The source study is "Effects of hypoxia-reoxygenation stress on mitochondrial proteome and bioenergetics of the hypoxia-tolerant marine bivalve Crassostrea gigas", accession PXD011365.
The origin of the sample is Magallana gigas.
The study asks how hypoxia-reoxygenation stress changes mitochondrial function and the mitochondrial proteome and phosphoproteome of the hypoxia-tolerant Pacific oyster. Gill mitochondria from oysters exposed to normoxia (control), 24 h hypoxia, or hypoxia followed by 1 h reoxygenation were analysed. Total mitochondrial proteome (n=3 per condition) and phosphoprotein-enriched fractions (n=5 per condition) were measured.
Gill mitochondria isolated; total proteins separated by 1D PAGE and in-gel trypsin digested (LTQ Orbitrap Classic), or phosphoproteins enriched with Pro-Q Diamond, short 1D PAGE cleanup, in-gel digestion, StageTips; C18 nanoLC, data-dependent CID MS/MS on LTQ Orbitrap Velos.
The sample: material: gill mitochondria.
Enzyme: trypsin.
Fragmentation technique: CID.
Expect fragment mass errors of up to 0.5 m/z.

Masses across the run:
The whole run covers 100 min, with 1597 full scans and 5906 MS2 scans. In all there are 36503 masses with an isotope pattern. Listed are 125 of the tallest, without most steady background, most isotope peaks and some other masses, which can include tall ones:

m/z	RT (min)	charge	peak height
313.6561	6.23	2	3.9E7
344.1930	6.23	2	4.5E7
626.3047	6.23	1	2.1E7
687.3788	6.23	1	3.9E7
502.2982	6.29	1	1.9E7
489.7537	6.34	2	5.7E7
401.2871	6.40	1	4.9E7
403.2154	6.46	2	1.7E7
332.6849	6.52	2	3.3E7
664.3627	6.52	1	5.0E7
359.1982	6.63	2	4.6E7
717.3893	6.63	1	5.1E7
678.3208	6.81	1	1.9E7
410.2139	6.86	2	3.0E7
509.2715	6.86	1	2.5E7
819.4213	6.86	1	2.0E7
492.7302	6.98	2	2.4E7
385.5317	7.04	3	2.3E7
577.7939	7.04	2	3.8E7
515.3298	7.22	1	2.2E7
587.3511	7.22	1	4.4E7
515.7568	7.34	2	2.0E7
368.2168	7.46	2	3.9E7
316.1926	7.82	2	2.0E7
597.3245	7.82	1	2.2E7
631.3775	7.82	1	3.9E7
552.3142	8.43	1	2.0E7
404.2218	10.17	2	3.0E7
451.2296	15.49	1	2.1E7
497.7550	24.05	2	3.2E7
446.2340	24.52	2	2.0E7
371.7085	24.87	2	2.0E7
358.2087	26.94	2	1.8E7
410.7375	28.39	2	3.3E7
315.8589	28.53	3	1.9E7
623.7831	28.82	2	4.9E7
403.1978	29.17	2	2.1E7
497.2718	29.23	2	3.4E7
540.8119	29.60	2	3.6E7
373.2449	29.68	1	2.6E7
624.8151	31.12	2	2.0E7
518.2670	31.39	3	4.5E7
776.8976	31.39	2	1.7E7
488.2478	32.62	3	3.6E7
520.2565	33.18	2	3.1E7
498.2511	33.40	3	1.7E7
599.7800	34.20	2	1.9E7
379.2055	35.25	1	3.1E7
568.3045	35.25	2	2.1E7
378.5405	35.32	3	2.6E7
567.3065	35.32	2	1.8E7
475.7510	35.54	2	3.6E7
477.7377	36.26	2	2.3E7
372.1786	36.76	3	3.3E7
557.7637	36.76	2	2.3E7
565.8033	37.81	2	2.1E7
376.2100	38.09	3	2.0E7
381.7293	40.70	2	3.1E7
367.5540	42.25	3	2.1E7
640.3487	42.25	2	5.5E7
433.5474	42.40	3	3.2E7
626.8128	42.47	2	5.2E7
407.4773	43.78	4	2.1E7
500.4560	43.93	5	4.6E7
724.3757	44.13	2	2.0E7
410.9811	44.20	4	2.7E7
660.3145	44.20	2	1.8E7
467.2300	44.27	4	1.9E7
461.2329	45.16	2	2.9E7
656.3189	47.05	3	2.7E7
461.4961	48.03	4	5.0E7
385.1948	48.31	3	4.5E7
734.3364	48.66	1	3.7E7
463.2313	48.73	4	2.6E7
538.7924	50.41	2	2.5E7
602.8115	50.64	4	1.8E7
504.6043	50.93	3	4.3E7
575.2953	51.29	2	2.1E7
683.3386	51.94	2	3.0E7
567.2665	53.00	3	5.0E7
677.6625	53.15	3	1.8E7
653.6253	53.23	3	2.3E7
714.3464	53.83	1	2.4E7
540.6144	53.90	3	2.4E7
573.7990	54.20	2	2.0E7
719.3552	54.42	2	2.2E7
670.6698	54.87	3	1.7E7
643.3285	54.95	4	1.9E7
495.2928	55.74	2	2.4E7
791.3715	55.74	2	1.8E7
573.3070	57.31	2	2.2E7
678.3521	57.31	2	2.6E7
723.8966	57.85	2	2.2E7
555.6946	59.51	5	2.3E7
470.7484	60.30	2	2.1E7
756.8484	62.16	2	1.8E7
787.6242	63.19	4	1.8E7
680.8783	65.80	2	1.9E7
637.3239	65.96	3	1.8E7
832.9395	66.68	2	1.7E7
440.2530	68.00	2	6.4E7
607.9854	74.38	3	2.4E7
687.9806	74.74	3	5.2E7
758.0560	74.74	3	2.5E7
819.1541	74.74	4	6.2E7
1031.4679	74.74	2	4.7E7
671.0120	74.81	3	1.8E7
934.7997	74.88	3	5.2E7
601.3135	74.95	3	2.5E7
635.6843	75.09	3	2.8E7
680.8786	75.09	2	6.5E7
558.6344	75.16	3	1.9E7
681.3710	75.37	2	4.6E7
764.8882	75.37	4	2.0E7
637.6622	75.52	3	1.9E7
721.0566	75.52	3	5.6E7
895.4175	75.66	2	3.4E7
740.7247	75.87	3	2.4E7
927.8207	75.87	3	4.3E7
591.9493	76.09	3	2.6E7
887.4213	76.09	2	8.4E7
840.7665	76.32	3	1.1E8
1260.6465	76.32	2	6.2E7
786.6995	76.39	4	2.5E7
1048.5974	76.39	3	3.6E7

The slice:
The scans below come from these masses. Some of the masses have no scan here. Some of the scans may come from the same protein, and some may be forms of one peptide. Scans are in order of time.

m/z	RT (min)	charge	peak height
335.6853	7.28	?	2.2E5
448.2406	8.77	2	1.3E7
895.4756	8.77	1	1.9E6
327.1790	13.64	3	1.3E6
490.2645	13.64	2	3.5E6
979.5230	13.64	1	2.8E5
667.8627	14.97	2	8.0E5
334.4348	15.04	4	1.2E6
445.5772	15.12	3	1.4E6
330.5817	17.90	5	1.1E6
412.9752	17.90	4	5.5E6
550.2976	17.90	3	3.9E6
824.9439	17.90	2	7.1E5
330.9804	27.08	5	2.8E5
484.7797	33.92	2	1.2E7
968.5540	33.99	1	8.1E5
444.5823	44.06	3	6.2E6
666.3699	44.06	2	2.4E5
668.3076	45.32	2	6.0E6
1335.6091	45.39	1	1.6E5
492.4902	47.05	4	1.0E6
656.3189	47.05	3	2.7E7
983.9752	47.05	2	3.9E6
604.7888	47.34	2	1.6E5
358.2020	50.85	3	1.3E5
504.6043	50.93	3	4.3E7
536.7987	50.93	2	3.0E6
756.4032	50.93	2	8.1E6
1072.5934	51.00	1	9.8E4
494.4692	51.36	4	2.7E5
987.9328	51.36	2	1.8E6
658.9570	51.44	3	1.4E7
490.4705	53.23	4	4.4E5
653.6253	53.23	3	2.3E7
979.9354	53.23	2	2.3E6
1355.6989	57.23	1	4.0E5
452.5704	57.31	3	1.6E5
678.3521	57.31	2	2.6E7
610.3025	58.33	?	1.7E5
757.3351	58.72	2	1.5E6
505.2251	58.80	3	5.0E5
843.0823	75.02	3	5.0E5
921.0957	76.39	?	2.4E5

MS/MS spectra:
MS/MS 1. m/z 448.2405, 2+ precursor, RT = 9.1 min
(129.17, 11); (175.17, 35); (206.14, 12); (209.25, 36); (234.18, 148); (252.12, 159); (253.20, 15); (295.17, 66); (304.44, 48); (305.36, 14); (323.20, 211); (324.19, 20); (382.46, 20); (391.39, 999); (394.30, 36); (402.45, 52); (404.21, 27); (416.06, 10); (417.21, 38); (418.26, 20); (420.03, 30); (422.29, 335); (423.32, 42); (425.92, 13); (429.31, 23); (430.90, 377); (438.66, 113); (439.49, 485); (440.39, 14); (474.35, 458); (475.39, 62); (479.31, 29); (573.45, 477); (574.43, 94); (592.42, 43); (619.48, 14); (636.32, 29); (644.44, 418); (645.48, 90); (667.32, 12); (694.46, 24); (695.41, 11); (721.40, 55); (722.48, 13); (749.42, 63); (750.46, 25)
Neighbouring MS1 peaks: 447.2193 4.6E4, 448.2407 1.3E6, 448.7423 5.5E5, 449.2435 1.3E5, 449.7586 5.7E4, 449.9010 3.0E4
Peak identities:
175.17  y1
417.21  y3
474.35  y4
573.45  y5
644.44  y6
391.39  y7++
420.03  y8++
252.12  b3
323.20  b4
422.29  b5
479.31  b6
592.42  b7
721.40  b8
234.18  b3-H2O
404.21  b5-H2O
295.17  a4
394.30  a5
439.49  parent-H2O++
423.32  b5 M+1
475.39  y4 M+1
574.43  y5 M+1
645.48  y6 M+1
722.48  b8 M+1
Best hit: GGHAVGLER, probability 99%

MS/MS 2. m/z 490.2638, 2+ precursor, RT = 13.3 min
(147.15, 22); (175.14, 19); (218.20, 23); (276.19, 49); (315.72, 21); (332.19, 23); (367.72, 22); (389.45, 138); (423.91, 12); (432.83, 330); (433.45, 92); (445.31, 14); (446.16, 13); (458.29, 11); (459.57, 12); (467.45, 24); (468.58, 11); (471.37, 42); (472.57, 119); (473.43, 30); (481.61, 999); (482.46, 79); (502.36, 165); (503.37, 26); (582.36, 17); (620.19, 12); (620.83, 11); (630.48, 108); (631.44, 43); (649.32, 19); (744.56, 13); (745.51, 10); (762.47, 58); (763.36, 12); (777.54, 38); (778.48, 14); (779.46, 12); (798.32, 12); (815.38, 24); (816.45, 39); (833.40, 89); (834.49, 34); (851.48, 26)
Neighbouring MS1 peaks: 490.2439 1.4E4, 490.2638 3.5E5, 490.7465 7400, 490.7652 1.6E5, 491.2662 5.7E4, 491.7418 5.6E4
Peak identities:
147.15  y1
218.20  y2
502.36  y5
630.48  y6
315.72  y6++
777.54  y7
389.45  y7++
432.83  y8++
649.32  b6
762.47  b7
833.40  b8
332.19  b3-H2O
815.38  b8-H2O
816.45  b8-NH3
481.61  parent-H2O++
503.37  y5 M+1
763.36  b7 M+1
778.48  y7 M+1
834.49  b8 M+1
Best hit: DSFKGNIAK, probability 99%

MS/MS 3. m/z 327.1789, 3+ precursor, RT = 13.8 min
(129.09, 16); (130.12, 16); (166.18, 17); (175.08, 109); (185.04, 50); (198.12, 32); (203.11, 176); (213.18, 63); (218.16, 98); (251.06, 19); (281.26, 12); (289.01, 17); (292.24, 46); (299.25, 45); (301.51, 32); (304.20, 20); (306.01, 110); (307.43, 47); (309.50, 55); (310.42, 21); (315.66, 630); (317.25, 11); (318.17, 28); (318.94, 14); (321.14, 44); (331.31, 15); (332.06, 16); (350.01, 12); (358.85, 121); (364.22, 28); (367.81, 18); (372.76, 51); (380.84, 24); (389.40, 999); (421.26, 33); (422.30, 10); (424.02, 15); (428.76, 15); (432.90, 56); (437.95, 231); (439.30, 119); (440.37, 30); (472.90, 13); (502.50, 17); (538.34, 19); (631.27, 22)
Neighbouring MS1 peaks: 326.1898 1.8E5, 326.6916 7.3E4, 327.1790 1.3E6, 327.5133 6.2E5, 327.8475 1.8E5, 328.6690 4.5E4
The same neutral mass as scan 2, at another charge and at about the same time. Recurring here: that scan's y2, y6++, y7++ and y8++.
Peak identities:
218.16  y2
315.66  y6++
389.40  y7++
432.90  y8++
203.11  b2
185.04  b2-H2O
631.27  b6-H2O
175.08  a2
Best hit: DSFKGNIAK, probability 99%

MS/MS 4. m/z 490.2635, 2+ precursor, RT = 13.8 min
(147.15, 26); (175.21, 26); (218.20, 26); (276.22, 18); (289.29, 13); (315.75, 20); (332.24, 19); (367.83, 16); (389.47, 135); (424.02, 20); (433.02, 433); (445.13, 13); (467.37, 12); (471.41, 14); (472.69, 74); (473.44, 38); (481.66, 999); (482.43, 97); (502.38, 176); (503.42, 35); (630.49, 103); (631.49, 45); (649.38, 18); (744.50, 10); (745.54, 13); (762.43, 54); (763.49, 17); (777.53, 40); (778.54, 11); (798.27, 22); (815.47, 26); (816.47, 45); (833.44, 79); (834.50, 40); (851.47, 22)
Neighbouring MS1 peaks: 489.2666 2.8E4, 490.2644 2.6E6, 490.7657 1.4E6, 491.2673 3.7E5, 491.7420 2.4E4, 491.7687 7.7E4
The same precursor as scan 2 and at about the same time. The peaks in common include scan 2's y1, y2, y5, y6, y6++, y7, y7++ and y8++.
Peak identities:
147.15  y1
218.20  y2
502.38  y5
630.49  y6
315.75  y6++
777.53  y7
389.47  y7++
433.02  y8++
649.38  b6
762.43  b7
833.44  b8
815.47  b8-H2O
816.47  b8-NH3
175.21  a2
481.66  parent-H2O++
503.42  y5 M+1
631.49  y6 M+1
763.49  b7 M+1
778.54  y7 M+1
834.50  b8 M+1
Best hit: DSFKGNIAK, probability 99%

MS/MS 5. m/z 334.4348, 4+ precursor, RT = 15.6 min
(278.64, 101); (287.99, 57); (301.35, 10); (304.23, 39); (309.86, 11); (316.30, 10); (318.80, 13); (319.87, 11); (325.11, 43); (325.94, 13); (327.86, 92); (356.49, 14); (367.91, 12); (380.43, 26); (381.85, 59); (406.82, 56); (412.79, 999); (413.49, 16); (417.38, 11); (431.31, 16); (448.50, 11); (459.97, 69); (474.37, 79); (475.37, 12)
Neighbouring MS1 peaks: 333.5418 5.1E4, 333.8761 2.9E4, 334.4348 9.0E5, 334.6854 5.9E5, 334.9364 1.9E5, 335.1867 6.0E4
Peak identities:
304.23  y2
474.37  y4
412.79  y12+++
459.97  b10++
475.37  y4 M+1
Best hit: VPDKGGHAVGLER, probability 99%

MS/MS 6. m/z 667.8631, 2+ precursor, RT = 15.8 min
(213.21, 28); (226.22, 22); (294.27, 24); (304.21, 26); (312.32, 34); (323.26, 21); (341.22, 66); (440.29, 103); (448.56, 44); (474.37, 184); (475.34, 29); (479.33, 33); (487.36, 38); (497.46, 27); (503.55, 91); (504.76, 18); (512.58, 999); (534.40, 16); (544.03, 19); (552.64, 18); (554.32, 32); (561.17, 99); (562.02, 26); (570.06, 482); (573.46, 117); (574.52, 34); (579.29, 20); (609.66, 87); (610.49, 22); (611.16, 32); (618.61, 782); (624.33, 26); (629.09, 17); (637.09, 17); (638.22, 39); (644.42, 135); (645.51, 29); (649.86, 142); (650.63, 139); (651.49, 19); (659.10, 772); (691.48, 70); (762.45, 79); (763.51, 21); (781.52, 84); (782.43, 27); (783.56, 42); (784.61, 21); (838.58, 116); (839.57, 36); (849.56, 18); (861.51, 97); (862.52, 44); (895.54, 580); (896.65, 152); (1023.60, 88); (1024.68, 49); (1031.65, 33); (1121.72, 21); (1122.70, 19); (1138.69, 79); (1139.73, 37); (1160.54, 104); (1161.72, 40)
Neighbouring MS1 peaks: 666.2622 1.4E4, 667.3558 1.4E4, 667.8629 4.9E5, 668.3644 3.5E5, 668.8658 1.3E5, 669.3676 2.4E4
Relative to scan 1, this peptide measures about 439.25 Da heavier. Shared peaks include scan 1's y4, y5 and y6. Moved by the same mass: that scan's b3 to 691.48 (b7 here), b4 to 762.45 (b8 here), b5 to 861.51 (b9 here), b7 to 1031.65 (b11 here), b8 to 1160.54 (b12 here).
Peak identities:
304.21  y2
474.37  y4
573.46  y5
644.42  y6
781.52  y7
838.58  y8
895.54  y9
1023.60  y10
512.58  y10++
1138.69  y11
570.06  y11++
618.61  y12++
312.32  b3
440.29  b4
497.46  b5
554.32  b6
691.48  b7
762.45  b8
861.51  b9
1031.65  b11
1160.54  b12
503.55  y10-H2O++
1121.72  y11-NH3
609.66  y12-H2O++
294.27  b3-H2O
479.33  b5-H2O
659.10  parent-H2O++
475.34  y4 M+1
574.52  y5 M+1
645.51  y6 M+1
782.43  y7 M+1
839.57  y8 M+1
862.52  b9 M+1
896.65  y9 M+1
1024.68  y10 M+1
1139.73  y11 M+1
1161.72  b12 M+1
Best hit: VPDKGGHAVGLER, probability 99%

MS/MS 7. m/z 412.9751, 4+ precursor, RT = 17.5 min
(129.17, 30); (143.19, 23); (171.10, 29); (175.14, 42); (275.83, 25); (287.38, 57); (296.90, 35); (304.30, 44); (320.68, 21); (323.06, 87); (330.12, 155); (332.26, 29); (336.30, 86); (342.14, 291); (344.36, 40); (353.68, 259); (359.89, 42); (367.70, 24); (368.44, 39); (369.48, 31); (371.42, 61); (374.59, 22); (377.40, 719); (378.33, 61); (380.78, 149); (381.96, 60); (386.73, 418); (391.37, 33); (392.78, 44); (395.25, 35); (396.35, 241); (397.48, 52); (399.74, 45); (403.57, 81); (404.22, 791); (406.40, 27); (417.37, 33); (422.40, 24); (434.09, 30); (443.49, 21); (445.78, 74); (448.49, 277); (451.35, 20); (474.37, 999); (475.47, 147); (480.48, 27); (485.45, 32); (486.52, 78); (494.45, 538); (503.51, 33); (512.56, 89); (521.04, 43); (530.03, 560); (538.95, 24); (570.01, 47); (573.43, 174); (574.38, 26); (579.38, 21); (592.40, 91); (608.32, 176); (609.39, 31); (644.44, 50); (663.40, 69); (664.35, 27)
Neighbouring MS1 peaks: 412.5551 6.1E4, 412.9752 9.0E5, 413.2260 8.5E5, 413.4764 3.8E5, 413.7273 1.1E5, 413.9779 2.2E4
Relative to scan 6, the neutral mass is about 314.16 Da heavier. Shared peaks include scan 6's y2, y4, y5, y6 and y10++.
Peak identities:
175.14  y1
304.30  y2
417.37  y3
474.37  y4
573.43  y5
644.44  y6
323.06  y6++
448.49  y9++
512.56  y10++
342.14  y10+++
396.35  b4-H2O
494.45  b10-H2O++
530.03  b11-H2O++
397.48  b4-H2O M+1
475.47  y4 M+1
574.38  y5 M+1
Best hit: EGKVPDKGGHAVGLER, probability 99%

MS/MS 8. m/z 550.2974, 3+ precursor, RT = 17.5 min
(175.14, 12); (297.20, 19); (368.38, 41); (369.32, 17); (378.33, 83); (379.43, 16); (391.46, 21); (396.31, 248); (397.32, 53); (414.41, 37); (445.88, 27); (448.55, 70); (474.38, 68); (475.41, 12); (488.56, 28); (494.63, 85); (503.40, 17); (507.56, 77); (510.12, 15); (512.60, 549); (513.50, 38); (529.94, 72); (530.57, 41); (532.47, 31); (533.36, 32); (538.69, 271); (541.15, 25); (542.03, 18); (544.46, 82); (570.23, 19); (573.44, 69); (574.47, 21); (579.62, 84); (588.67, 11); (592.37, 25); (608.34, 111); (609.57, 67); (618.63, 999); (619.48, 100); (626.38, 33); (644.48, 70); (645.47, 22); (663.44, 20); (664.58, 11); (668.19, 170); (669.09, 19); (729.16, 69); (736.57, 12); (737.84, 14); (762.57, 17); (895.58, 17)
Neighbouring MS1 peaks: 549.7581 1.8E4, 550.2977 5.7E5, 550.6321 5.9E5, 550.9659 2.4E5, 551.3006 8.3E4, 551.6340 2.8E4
Same neutral mass as scan 7, at another charge and at about the same time. Shared peaks include scan 7's y4, y5, y6, y9++ and y10++.
Peak identities:
474.38  y4
573.44  y5
644.48  y6
391.46  y7++
895.58  y9
448.55  y9++
512.60  y10++
618.63  y12++
668.19  y13++
414.41  b4
626.38  b6
538.69  b11++
396.31  b4-H2O
494.63  b10-H2O++
529.94  b11-H2O++
579.62  b12-H2O++
729.16  b15-H2O++
544.46  parent-H2O+++
475.41  y4 M+1
574.47  y5 M+1
645.47  y6 M+1
Best hit: EGKVPDKGGHAVGLER, probability 99%

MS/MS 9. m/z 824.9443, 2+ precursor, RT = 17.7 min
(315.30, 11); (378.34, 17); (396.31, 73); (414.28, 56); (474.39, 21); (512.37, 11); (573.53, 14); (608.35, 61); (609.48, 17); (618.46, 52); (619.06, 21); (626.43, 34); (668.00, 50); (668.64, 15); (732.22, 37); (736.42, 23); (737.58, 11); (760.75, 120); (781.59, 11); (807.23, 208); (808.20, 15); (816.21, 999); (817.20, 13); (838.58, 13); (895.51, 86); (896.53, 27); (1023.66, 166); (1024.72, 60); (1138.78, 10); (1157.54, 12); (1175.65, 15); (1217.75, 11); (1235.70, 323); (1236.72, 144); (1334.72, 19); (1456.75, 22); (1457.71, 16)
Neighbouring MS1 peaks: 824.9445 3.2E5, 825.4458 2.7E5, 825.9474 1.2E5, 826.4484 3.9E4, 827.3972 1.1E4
Same neutral mass as scan 8, at another charge and at about the same time. Shared peaks include scan 8's b4, y4, y9, y12++ and y13++.
Peak identities:
474.39  y4
895.51  y9
1023.66  y10
1235.70  y12
618.46  y12++
668.00  y13++
732.22  y14++
760.75  y15++
414.28  b4
1175.65  b12
396.31  b4-H2O
608.35  b6-H2O
736.42  b7-H2O
1456.75  b15-H2O
816.21  parent-H2O++
609.48  b6-H2O M+1
737.58  b7-H2O M+1
896.53  y9 M+1
1024.72  y10 M+1
1236.72  y12 M+1
Best hit: EGKVPDKGGHAVGLER, probability 99%

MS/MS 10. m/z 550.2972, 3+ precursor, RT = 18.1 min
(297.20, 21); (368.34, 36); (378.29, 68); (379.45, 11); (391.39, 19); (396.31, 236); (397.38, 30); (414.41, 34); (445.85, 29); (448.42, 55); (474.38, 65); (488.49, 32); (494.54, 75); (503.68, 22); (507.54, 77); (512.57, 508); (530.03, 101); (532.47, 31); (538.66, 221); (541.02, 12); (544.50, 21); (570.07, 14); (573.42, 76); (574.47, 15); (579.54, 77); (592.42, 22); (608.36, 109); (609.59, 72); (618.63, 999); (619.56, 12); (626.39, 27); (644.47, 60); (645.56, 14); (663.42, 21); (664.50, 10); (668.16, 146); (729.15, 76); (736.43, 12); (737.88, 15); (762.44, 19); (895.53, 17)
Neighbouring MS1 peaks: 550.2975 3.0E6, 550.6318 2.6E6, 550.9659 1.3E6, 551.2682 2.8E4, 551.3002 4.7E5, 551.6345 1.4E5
The same precursor as scan 8. Shared peaks include scan 8's y4, y5, y6, y9, y9++, y10++, y12++ and y13++.
Peak identities:
474.38  y4
573.42  y5
644.47  y6
895.53  y9
448.42  y9++
512.57  y10++
618.63  y12++
668.16  y13++
414.41  b4
626.39  b6
538.66  b11++
297.20  b3-H2O
396.31  b4-H2O
530.03  b11-H2O++
397.38  b4-H2O M+1
574.47  y5 M+1
645.56  y6 M+1
Best hit: EGKVPDKGGHAVGLER, probability 99%

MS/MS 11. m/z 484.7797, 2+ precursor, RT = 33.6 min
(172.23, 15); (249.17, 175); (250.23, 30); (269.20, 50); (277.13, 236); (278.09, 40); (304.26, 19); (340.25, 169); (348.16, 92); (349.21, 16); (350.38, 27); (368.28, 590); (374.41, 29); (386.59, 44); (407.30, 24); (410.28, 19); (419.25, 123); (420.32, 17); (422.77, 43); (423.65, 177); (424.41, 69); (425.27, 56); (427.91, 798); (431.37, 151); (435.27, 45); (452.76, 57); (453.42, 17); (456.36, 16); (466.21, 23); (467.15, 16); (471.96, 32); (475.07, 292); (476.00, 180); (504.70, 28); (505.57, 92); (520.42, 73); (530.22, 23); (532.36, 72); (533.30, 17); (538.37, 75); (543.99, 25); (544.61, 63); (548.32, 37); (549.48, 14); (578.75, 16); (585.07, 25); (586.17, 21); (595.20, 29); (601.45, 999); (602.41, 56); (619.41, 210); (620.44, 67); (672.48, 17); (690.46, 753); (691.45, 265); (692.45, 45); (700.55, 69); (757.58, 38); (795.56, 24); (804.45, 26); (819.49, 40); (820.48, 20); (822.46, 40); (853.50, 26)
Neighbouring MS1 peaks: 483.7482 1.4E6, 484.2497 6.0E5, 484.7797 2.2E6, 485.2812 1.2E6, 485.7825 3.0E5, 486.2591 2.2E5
Peak identities:
374.41  y4
431.37  y5
601.45  y7
700.55  y8
757.58  y9
427.91  y10++
269.20  b4
368.28  b5
425.27  b6
538.37  b7
822.46  b11
350.38  b5-H2O
407.30  b6-H2O
520.42  b7-H2O
804.45  b11-H2O
340.25  a5
602.41  y7 M+1
Best hit: GGPGVGLGGGLK, probability 99%

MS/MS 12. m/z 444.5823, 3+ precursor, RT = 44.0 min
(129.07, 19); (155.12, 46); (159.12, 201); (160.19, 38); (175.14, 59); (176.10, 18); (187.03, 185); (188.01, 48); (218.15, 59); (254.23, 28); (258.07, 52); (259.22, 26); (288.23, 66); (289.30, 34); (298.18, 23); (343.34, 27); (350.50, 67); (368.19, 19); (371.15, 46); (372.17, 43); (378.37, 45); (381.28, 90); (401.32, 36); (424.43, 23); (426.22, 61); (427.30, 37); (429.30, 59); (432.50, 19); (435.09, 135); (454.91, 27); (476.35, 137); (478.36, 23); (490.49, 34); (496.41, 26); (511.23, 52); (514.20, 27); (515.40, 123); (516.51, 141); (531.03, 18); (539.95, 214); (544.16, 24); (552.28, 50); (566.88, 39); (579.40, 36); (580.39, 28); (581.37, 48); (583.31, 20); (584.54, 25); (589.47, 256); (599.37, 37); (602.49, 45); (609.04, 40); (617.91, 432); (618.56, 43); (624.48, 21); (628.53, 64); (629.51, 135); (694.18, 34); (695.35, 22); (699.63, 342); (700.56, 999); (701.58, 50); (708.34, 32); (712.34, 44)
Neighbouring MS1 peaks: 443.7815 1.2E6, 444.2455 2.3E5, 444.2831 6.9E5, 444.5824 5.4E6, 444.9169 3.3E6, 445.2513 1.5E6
Peak identities:
381.28  y3
624.48  y5
539.95  y11++
589.47  y12++
617.91  y13++
155.12  b2
254.23  b3
708.34  b9
476.35  b11++
Best hit: PGVGLGGGLKDSFK, probability 99%

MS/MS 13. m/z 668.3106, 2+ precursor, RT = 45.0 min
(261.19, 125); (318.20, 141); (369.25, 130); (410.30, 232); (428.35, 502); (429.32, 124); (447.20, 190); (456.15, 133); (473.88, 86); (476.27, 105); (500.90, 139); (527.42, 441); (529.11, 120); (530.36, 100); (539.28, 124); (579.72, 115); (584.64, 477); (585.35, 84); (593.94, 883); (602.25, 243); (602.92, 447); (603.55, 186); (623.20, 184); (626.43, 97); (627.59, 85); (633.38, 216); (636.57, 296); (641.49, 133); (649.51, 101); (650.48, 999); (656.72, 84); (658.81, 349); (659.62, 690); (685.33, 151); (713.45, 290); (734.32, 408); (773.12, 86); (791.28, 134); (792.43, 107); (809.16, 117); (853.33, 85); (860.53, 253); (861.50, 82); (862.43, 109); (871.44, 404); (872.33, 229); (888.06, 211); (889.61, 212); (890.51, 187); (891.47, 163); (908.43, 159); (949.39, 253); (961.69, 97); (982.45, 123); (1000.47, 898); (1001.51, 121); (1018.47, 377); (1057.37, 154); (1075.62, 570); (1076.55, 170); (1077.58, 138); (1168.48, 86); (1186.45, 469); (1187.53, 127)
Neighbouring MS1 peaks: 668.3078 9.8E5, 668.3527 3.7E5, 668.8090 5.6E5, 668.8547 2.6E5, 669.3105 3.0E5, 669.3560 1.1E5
Peak identities:
261.19  y2
318.20  y3
447.20  y4
633.38  y5
734.32  y6
862.43  y7
949.39  y8
539.28  y9++
602.25  b5
889.61  b7
1018.47  b8
1075.62  b9
602.92  b10++
369.25  b3-H2O
456.15  b4-H2O
585.35  b5-NH3
685.33  b6-H2O
871.44  b7-H2O
1000.47  b8-H2O
1186.45  b10-H2O
659.62  parent-H2O++
872.33  b7-H2O M+1
1001.51  b8-H2O M+1
1076.55  b9 M+1
Best hit: EEQSKTWEGEL, probability 99%

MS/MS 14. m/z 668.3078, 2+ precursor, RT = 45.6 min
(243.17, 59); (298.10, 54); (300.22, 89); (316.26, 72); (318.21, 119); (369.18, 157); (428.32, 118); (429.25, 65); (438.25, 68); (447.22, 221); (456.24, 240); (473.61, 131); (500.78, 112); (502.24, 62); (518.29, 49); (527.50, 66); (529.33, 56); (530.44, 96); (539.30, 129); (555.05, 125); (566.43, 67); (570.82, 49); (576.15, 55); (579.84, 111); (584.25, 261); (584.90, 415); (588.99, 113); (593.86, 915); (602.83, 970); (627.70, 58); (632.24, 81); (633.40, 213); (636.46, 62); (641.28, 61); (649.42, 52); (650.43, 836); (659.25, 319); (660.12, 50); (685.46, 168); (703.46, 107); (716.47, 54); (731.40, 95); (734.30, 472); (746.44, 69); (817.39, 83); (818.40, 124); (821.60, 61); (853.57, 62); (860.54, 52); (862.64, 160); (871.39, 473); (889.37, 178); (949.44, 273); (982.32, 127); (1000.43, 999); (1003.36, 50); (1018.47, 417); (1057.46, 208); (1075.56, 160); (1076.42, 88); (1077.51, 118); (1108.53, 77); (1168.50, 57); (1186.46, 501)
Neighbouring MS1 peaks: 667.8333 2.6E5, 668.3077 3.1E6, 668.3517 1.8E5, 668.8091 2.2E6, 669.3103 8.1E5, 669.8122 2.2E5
Same precursor as scan 13. Shared peaks include that scan's b9, b10++, y3, y4, y5, y6, y8 and y9++.
Peak identities:
318.21  y3
447.22  y4
633.40  y5
734.30  y6
949.44  y8
1077.51  y9
539.30  y9++
703.46  b6
889.37  b7
1018.47  b8
1075.56  b9
602.83  b10++
243.17  y2-H2O
300.22  y3-H2O
716.47  y6-H2O
530.44  y9-H2O++
369.18  b3-H2O
456.24  b4-H2O
584.25  b5-H2O
871.39  b7-H2O
1000.43  b8-H2O
1057.46  b9-H2O
1186.46  b10-H2O
659.25  parent-H2O++
1076.42  b9 M+1
Best hit: EEQSKTWEGEL, probability 99%

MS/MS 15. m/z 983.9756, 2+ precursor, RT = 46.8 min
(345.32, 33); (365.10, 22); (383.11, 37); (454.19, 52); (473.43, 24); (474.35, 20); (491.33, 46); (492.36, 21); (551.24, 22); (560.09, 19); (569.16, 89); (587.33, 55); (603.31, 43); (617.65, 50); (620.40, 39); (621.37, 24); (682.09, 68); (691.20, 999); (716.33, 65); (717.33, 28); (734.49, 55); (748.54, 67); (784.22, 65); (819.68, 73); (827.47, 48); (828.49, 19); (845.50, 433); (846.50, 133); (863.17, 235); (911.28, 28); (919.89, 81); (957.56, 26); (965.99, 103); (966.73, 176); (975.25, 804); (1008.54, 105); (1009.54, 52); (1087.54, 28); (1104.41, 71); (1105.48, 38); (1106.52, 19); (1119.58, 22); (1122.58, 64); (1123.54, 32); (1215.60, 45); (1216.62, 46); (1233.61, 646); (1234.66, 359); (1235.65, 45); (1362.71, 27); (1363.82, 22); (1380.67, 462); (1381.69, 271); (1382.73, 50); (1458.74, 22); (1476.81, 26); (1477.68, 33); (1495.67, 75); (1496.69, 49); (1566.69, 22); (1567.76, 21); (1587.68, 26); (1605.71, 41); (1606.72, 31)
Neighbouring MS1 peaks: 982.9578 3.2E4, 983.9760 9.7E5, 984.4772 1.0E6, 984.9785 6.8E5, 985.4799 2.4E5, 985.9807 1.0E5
Peak identities:
491.33  y4
620.40  y5
845.50  y7
1008.54  y8
1233.61  y10
1380.67  y11
691.20  y11++
1495.67  y12
1566.69  y13
819.68  y14++
863.17  y15++
919.89  y16++
587.33  b6
734.49  b7
1122.58  b10
1476.81  b13
1605.71  b14
345.32  y3-NH3
473.43  y4-H2O
603.31  y5-NH3
827.47  y7-H2O
1119.58  y9-NH3
1215.60  y10-H2O
1216.62  y10-NH3
1362.71  y11-H2O
1477.68  y12-H2O
383.11  b4-H2O
454.19  b5-H2O
716.33  b7-H2O
1104.41  b10-H2O
1458.74  b13-H2O
1587.68  b14-H2O
569.16  y9++ or b6-H2O
975.25  parent-H2O++
717.33  b7-H2O M+1
846.50  y7 M+1
1009.54  y8 M+1
1123.54  b10 M+1
1234.66  y10 M+1
1381.69  y11 M+1
1496.69  y12 M+1
1567.76  y13 M+1
1606.72  b14 M+1
Best hit: EISAADFPQYPKEEQSK, probability 99%

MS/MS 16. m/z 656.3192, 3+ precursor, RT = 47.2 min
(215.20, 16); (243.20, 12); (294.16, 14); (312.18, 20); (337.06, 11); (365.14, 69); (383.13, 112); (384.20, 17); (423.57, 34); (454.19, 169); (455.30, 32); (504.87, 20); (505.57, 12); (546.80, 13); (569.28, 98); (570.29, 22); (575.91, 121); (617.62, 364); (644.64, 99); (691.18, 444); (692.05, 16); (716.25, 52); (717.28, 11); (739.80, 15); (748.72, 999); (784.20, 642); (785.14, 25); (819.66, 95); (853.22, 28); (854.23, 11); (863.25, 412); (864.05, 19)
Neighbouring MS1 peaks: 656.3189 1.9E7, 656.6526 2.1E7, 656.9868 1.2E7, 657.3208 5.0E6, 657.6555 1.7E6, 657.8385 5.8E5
Same neutral mass as scan 15, at another charge and at about the same time. Recurring here: that scan's y11++, y14++ and y15++.
Peak identities:
423.57  y7++
617.62  y10++
691.18  y11++
748.72  y12++
784.20  y13++
819.66  y14++
863.25  y15++
575.91  y15+++
312.18  b3-H2O
383.13  b4-H2O
454.19  b5-H2O
716.25  b7-H2O
569.28  b6-H2O or y9++
384.20  b4-H2O M+1
455.30  b5-H2O M+1
717.28  b7-H2O M+1
Best hit: EISAADFPQYPKEEQSK, probability 99%

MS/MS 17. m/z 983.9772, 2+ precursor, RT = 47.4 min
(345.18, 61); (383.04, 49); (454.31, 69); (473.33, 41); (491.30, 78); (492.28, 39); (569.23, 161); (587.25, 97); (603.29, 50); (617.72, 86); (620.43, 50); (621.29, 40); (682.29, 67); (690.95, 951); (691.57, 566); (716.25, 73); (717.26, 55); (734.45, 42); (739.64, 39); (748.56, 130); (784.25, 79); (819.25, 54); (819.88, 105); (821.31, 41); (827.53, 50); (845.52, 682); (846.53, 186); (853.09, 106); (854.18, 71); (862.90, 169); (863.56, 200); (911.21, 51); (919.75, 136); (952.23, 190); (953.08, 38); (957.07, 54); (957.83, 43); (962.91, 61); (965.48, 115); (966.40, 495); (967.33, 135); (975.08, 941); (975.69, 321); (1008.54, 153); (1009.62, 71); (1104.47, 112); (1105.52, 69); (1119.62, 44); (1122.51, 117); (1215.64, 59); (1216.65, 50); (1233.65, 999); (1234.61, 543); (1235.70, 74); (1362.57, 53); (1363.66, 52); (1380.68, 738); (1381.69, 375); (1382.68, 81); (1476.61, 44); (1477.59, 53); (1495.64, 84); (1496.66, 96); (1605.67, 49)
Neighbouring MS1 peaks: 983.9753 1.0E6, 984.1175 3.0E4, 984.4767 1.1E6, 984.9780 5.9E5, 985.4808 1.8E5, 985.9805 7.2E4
Same precursor as scan 15. Shared peaks include that scan's y8, y10, y11, y11++, y12, y14++, y15++ and y16++.
Peak identities:
491.30  y4
620.43  y5
845.52  y7
1008.54  y8
1233.65  y10
617.72  y10++
1380.68  y11
690.95  y11++
1495.64  y12
819.88  y14++
862.90  y15++
919.75  y16++
587.25  b6
734.45  b7
1122.51  b10
1476.61  b13
1605.67  b14
345.18  y3-NH3
473.33  y4-H2O
603.29  y5-NH3
827.53  y7-H2O
1119.62  y9-NH3
1215.64  y10-H2O
454.31  b5-H2O
569.23  b6-H2O
716.25  b7-H2O
1104.47  b10-H2O
748.56  y6 or y12++
975.08  parent-H2O++
846.53  y7 M+1
1009.62  y8 M+1
1234.61  y10 M+1
1381.69  y11 M+1
1496.66  y12 M+1
Best hit: EISAADFPQYPKEEQSK, probability 99%

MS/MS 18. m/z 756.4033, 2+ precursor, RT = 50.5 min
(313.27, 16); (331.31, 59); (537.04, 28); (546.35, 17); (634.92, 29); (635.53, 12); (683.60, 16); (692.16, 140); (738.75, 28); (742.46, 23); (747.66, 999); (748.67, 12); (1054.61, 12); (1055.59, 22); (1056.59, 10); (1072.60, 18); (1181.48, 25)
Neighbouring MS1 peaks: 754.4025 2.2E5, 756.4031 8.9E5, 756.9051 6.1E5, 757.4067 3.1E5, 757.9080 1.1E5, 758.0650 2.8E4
Peak identities:
331.31  y2
692.16  y5
634.92  y11++
1181.48  b11
1055.59  y9-NH3
747.66  parent-H2O++
1056.59  y9-NH3 M+1
Best hit: ENPVPVPSVFDRR, probability 90%

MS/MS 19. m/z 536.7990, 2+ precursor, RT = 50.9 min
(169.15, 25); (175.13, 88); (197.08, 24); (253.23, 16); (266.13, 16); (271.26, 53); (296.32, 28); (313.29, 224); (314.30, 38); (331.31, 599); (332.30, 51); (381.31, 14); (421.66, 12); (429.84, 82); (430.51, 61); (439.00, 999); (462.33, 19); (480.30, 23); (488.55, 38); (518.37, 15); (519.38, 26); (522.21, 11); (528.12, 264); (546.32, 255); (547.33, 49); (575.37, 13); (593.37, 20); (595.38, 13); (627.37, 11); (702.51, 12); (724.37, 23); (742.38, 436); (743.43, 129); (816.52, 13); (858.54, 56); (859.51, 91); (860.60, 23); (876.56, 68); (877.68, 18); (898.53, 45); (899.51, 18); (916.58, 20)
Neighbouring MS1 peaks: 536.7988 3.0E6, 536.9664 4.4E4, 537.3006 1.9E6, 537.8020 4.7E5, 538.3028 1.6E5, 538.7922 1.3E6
Peak identities:
175.13  y1
331.31  y2
876.56  y7
439.00  y7++
488.55  y8++
197.08  b2
480.30  b5
627.37  b6
742.38  b7
898.53  b8
313.29  y2-H2O
858.54  y7-H2O
859.51  y7-NH3
429.84  y7-H2O++
462.33  b5-H2O
724.37  b7-H2O
169.15  a2
528.12  parent-H2O++
743.43  b7 M+1
860.60  y7-NH3 M+1
877.68  y7 M+1
899.51  b8 M+1
Best hit: PVPSVFDRR, probability 99%

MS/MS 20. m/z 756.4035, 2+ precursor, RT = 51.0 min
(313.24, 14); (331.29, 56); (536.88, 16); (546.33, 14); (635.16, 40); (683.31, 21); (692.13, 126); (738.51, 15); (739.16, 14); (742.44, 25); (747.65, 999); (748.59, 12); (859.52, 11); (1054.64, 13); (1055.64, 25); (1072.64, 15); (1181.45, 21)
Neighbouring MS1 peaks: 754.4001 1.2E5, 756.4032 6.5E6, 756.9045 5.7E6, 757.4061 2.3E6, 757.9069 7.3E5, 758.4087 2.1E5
Same precursor as scan 18 and at about the same time. The peaks in common include scan 18's b11, y2, y5 and y11++.
Peak identities:
331.29  y2
692.13  y5
635.16  y11++
1181.45  b11
1055.64  y9-NH3
747.65  parent-H2O++
Best hit: ENPVPVPSVFDRR, probability 90%

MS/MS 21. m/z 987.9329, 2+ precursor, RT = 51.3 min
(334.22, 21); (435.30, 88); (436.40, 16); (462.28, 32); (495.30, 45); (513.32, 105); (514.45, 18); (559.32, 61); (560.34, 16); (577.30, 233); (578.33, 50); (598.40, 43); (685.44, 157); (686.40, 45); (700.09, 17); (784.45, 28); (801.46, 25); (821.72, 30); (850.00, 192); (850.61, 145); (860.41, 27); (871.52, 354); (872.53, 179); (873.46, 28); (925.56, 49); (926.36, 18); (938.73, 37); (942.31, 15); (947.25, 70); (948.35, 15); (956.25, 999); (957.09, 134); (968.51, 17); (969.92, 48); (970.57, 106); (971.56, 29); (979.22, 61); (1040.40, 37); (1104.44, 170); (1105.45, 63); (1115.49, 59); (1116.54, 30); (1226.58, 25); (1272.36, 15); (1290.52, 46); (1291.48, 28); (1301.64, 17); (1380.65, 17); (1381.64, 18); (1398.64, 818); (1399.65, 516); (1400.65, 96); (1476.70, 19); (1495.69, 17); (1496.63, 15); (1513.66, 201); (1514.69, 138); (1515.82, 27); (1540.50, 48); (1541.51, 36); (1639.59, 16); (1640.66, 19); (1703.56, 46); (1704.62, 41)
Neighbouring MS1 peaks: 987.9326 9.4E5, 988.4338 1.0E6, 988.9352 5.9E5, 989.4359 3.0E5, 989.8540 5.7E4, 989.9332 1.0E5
Peak identities:
435.30  y3
598.40  y4
685.44  y5
784.45  y6
871.52  y7
1115.49  y9
1398.64  y11
1513.66  y12
850.00  y14++
334.22  b3
462.28  b4
577.30  b5
860.41  b7
495.30  b8++
1104.44  b9
1290.52  b11
1540.50  b13
1703.56  b14
1380.65  y11-H2O
1381.64  y11-NH3
1495.69  y12-H2O
559.32  b5-H2O
436.40  y3 M+1
578.33  b5 M+1
686.40  y5 M+1
872.53  y7 M+1
1105.45  b9 M+1
1116.54  y9 M+1
1291.48  b11 M+1
1399.65  y11 M+1
1514.69  y12 M+1
1541.51  b13 M+1
1704.62  b14 M+1
Best hit: M[Oxidation]EGKDPWEDSVSYYPR, probability 99%

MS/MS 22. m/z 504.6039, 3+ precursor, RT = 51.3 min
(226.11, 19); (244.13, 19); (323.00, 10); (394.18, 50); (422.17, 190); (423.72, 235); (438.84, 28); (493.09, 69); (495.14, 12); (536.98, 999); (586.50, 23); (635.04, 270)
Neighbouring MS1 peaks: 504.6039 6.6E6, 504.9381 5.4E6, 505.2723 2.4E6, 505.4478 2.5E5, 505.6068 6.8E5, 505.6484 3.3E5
Peak identities:
438.84  y7++
536.98  y9++
586.50  y10++
635.04  y11++
423.72  y11+++
244.13  b2
422.17  b4-H2O
Best hit: ENPVPVPSVFDRR, probability 90%

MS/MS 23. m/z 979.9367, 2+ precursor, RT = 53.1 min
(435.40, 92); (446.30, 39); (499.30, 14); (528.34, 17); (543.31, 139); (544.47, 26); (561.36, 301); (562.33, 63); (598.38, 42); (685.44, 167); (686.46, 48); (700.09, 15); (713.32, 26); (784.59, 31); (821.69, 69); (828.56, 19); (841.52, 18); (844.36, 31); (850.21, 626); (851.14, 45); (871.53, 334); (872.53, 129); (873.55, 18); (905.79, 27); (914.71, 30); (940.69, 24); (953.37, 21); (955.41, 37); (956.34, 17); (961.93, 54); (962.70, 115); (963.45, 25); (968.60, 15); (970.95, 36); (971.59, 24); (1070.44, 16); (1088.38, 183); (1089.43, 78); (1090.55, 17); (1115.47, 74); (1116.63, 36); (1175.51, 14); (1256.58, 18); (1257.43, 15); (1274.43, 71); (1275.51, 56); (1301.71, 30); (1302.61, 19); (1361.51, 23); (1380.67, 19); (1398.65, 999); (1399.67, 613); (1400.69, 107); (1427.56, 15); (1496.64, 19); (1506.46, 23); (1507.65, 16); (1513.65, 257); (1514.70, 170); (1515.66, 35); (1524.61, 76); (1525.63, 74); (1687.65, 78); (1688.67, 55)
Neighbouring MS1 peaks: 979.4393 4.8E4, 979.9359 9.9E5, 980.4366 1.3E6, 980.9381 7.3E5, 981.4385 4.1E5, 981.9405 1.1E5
Compared with scan 21, the neutral mass is about 15.99 Da lighter. The peaks in common include that scan's y3, y4, y5, y7, y9, y11, y12 and y14++. Moved by the same mass: that scan's b4 to 446.30, b5 to 561.36, b7 to 844.36, b9 to 1088.38, b11 to 1274.43.
Peak identities:
435.40  y3
598.38  y4
685.44  y5
871.53  y7
1115.47  y9
1301.71  y10
1398.65  y11
1513.65  y12
850.21  y14++
446.30  b4
561.36  b5
844.36  b7
1088.38  b9
1175.51  b10
1274.43  b11
1361.51  b12
1524.61  b13
1687.65  b14
543.31  b5-H2O
955.41  b8-H2O
1070.44  b9-H2O
1506.46  b13-H2O
970.95  parent-H2O++
544.47  b5-H2O M+1
562.33  b5 M+1
686.46  y5 M+1
872.53  y7 M+1
1089.43  b9 M+1
1116.63  y9 M+1
1275.51  b11 M+1
1302.61  y10 M+1
1399.67  y11 M+1
1514.70  y12 M+1
1525.63  b13 M+1
1688.67  b14 M+1
Best hit: MEGKDPWEDSVSYYPR, probability 99%

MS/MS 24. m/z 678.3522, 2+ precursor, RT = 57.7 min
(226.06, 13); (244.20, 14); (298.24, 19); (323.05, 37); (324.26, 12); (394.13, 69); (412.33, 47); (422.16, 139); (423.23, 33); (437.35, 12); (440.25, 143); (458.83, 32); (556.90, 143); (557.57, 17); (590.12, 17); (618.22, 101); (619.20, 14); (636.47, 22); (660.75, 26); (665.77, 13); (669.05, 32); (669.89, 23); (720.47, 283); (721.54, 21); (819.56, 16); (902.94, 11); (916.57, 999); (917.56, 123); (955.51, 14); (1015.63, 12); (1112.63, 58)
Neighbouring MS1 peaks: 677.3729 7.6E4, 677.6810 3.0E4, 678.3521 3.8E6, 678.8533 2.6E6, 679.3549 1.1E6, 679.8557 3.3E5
Against scan 22, this peptide measures about 156.10 Da lighter. Recurring here: that scan's b2. Shifted by that mass, divided by the ion's charge: scan 22's y9++ to 458.83 (y8++ here), y11++ to 556.90 (y10++ here).
Peak identities:
437.35  y3
720.47  y6
916.57  y8
458.83  y8++
1112.63  y10
556.90  y10++
244.20  b2
440.25  b4
636.47  b6
422.16  b4-H2O
412.33  a4
721.54  y6 M+1
917.56  y8 M+1
Best hit: ENPVPVPSVFDR, probability 99%

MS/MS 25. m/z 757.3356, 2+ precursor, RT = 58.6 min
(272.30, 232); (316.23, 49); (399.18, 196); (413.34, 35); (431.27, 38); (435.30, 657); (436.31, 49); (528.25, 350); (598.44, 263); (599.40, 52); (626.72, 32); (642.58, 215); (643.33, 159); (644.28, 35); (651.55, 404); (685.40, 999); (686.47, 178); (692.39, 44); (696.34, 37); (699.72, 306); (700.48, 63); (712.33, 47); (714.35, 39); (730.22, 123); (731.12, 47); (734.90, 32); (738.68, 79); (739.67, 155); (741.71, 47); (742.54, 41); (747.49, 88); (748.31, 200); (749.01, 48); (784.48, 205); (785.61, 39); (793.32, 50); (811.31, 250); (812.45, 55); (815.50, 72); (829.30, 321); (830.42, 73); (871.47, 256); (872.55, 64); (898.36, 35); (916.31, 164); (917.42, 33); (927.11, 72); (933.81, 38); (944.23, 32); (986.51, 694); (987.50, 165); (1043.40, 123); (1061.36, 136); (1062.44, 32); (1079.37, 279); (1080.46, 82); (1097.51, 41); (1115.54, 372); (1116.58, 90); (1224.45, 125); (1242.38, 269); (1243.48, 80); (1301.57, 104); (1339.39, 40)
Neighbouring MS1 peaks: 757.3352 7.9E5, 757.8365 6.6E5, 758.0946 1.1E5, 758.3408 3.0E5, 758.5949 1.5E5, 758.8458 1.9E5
Against scan 23, this peptide measures about 445.20 Da lighter. Recurring here: scan 23's y3, y4, y5, y7, y9 and y10. Moved by the same mass: scan 23's b7 to 399.18 (b3 here), b10 to 730.22 (b6 here), b11 to 829.30 (b7 here), b12 to 916.31 (b8 here), b13 to 1079.37 (b9 here).
Peak identities:
272.30  y2
435.30  y3
598.44  y4
685.40  y5
784.48  y6
871.47  y7
986.51  y8
1115.54  y9
1301.57  y10
651.55  y10++
699.72  y11++
399.18  b3
528.25  b4
730.22  b6
829.30  b7
916.31  b8
1079.37  b9
1097.51  y9-H2O
712.33  b6-H2O
811.31  b7-H2O
898.36  b8-H2O
1061.36  b9-H2O
1224.45  b10-H2O
748.31  parent-H2O++
599.40  y4 M+1
686.47  y5 M+1
731.12  b6 M+1
785.61  y6 M+1
812.45  b7-H2O M+1
830.42  b7 M+1
872.55  y7 M+1
917.42  b8 M+1
987.50  y8 M+1
1062.44  b9-H2O M+1
1080.46  b9 M+1
1116.58  y9 M+1
Best hit: DPWEDSVSYYPR, probability 99%

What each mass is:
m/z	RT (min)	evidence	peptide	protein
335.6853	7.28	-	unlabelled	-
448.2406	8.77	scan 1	GGHAVGLER	Cytochrome c oxidase subunit 5B, mitochondrial (K1PZT2)
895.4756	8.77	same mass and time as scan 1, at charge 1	GGHAVGLER	Cytochrome c oxidase subunit 5B, mitochondrial (K1PZT2)
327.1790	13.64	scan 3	DSFKGNIAK	Cytochrome c oxidase subunit 5B, mitochondrial (K1PZT2)
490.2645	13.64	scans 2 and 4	DSFKGNIAK	Cytochrome c oxidase subunit 5B, mitochondrial (K1PZT2)
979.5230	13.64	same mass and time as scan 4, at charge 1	DSFKGNIAK	Cytochrome c oxidase subunit 5B, mitochondrial (K1PZT2)
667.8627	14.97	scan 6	VPDKGGHAVGLER	Cytochrome c oxidase subunit 5B, mitochondrial (K1PZT2)
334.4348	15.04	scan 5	VPDKGGHAVGLER	Cytochrome c oxidase subunit 5B, mitochondrial (K1PZT2)
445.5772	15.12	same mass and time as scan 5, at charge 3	VPDKGGHAVGLER	Cytochrome c oxidase subunit 5B, mitochondrial (K1PZT2)
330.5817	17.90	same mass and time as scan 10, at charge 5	EGKVPDKGGHAVGLER	Cytochrome c oxidase subunit 5B, mitochondrial (K1PZT2)
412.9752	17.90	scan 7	EGKVPDKGGHAVGLER	Cytochrome c oxidase subunit 5B, mitochondrial (K1PZT2)
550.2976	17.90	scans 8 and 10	EGKVPDKGGHAVGLER	Cytochrome c oxidase subunit 5B, mitochondrial (K1PZT2)
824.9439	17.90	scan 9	EGKVPDKGGHAVGLER	Cytochrome c oxidase subunit 5B, mitochondrial (K1PZT2)
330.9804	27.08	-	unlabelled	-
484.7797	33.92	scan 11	GGPGVGLGGGLK	Cytochrome c oxidase subunit 5B, mitochondrial (K1PZT2)
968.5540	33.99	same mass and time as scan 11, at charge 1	GGPGVGLGGGLK	Cytochrome c oxidase subunit 5B, mitochondrial (K1PZT2)
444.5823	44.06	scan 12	PGVGLGGGLKDSFK	Cytochrome c oxidase subunit 5B, mitochondrial (K1PZT2)
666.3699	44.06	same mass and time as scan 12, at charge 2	PGVGLGGGLKDSFK	Cytochrome c oxidase subunit 5B, mitochondrial (K1PZT2)
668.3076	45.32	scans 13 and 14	EEQSKTWEGEL	Cytochrome c oxidase subunit 5B, mitochondrial (K1PZT2)
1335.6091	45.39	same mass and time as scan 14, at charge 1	EEQSKTWEGEL	Cytochrome c oxidase subunit 5B, mitochondrial (K1PZT2)
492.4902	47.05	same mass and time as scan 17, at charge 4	EISAADFPQYPKEEQSK	Cytochrome c oxidase subunit 5B, mitochondrial (K1PZT2)
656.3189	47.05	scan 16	EISAADFPQYPKEEQSK	Cytochrome c oxidase subunit 5B, mitochondrial (K1PZT2)
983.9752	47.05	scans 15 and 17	EISAADFPQYPKEEQSK	Cytochrome c oxidase subunit 5B, mitochondrial (K1PZT2)
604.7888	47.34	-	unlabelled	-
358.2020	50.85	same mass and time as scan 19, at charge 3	PVPSVFDRR	Cytochrome c oxidase subunit 5B, mitochondrial (K1PZT2)
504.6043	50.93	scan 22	ENPVPVPSVFDRR	Cytochrome c oxidase subunit 5B, mitochondrial (K1PZT2)
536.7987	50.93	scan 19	PVPSVFDRR	Cytochrome c oxidase subunit 5B, mitochondrial (K1PZT2)
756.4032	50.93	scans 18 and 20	ENPVPVPSVFDRR	Cytochrome c oxidase subunit 5B, mitochondrial (K1PZT2)
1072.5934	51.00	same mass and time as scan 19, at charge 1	PVPSVFDRR	Cytochrome c oxidase subunit 5B, mitochondrial (K1PZT2)
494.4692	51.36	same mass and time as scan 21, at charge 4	M[Oxidation]EGKDPWEDSVSYYPR	Cytochrome c oxidase subunit 5B, mitochondrial (K1PZT2)
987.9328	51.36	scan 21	M[Oxidation]EGKDPWEDSVSYYPR	Cytochrome c oxidase subunit 5B, mitochondrial (K1PZT2)
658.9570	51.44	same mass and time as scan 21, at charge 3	M[Oxidation]EGKDPWEDSVSYYPR	Cytochrome c oxidase subunit 5B, mitochondrial (K1PZT2)
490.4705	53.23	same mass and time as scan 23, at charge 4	MEGKDPWEDSVSYYPR	Cytochrome c oxidase subunit 5B, mitochondrial (K1PZT2)
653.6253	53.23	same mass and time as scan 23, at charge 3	MEGKDPWEDSVSYYPR	Cytochrome c oxidase subunit 5B, mitochondrial (K1PZT2)
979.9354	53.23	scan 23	MEGKDPWEDSVSYYPR	Cytochrome c oxidase subunit 5B, mitochondrial (K1PZT2)
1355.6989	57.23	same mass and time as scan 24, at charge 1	ENPVPVPSVFDR	Cytochrome c oxidase subunit 5B, mitochondrial (K1PZT2)
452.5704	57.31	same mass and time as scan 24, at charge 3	ENPVPVPSVFDR	Cytochrome c oxidase subunit 5B, mitochondrial (K1PZT2)
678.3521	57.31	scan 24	ENPVPVPSVFDR	Cytochrome c oxidase subunit 5B, mitochondrial (K1PZT2)
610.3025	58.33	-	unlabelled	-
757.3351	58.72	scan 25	DPWEDSVSYYPR	Cytochrome c oxidase subunit 5B, mitochondrial (K1PZT2)
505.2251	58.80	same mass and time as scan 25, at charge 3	DPWEDSVSYYPR	Cytochrome c oxidase subunit 5B, mitochondrial (K1PZT2)
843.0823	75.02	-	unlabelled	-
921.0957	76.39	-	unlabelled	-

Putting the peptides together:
- Scans 1, 2, 3, 4, 5, 6, 7, 8, 9, 10, 11, 12, 13, 14, 15, 16, 17, 18, 19, 20, 21, 22, 23, 24 and 25: 13 peptides of Cytochrome c oxidase subunit 5B, mitochondrial (CGI_10019936, K1PZT2, Magallana gigas). These scans cover residues 34-54, 56-71, 78-93, 101-113 and 149-171 of its 171 residues.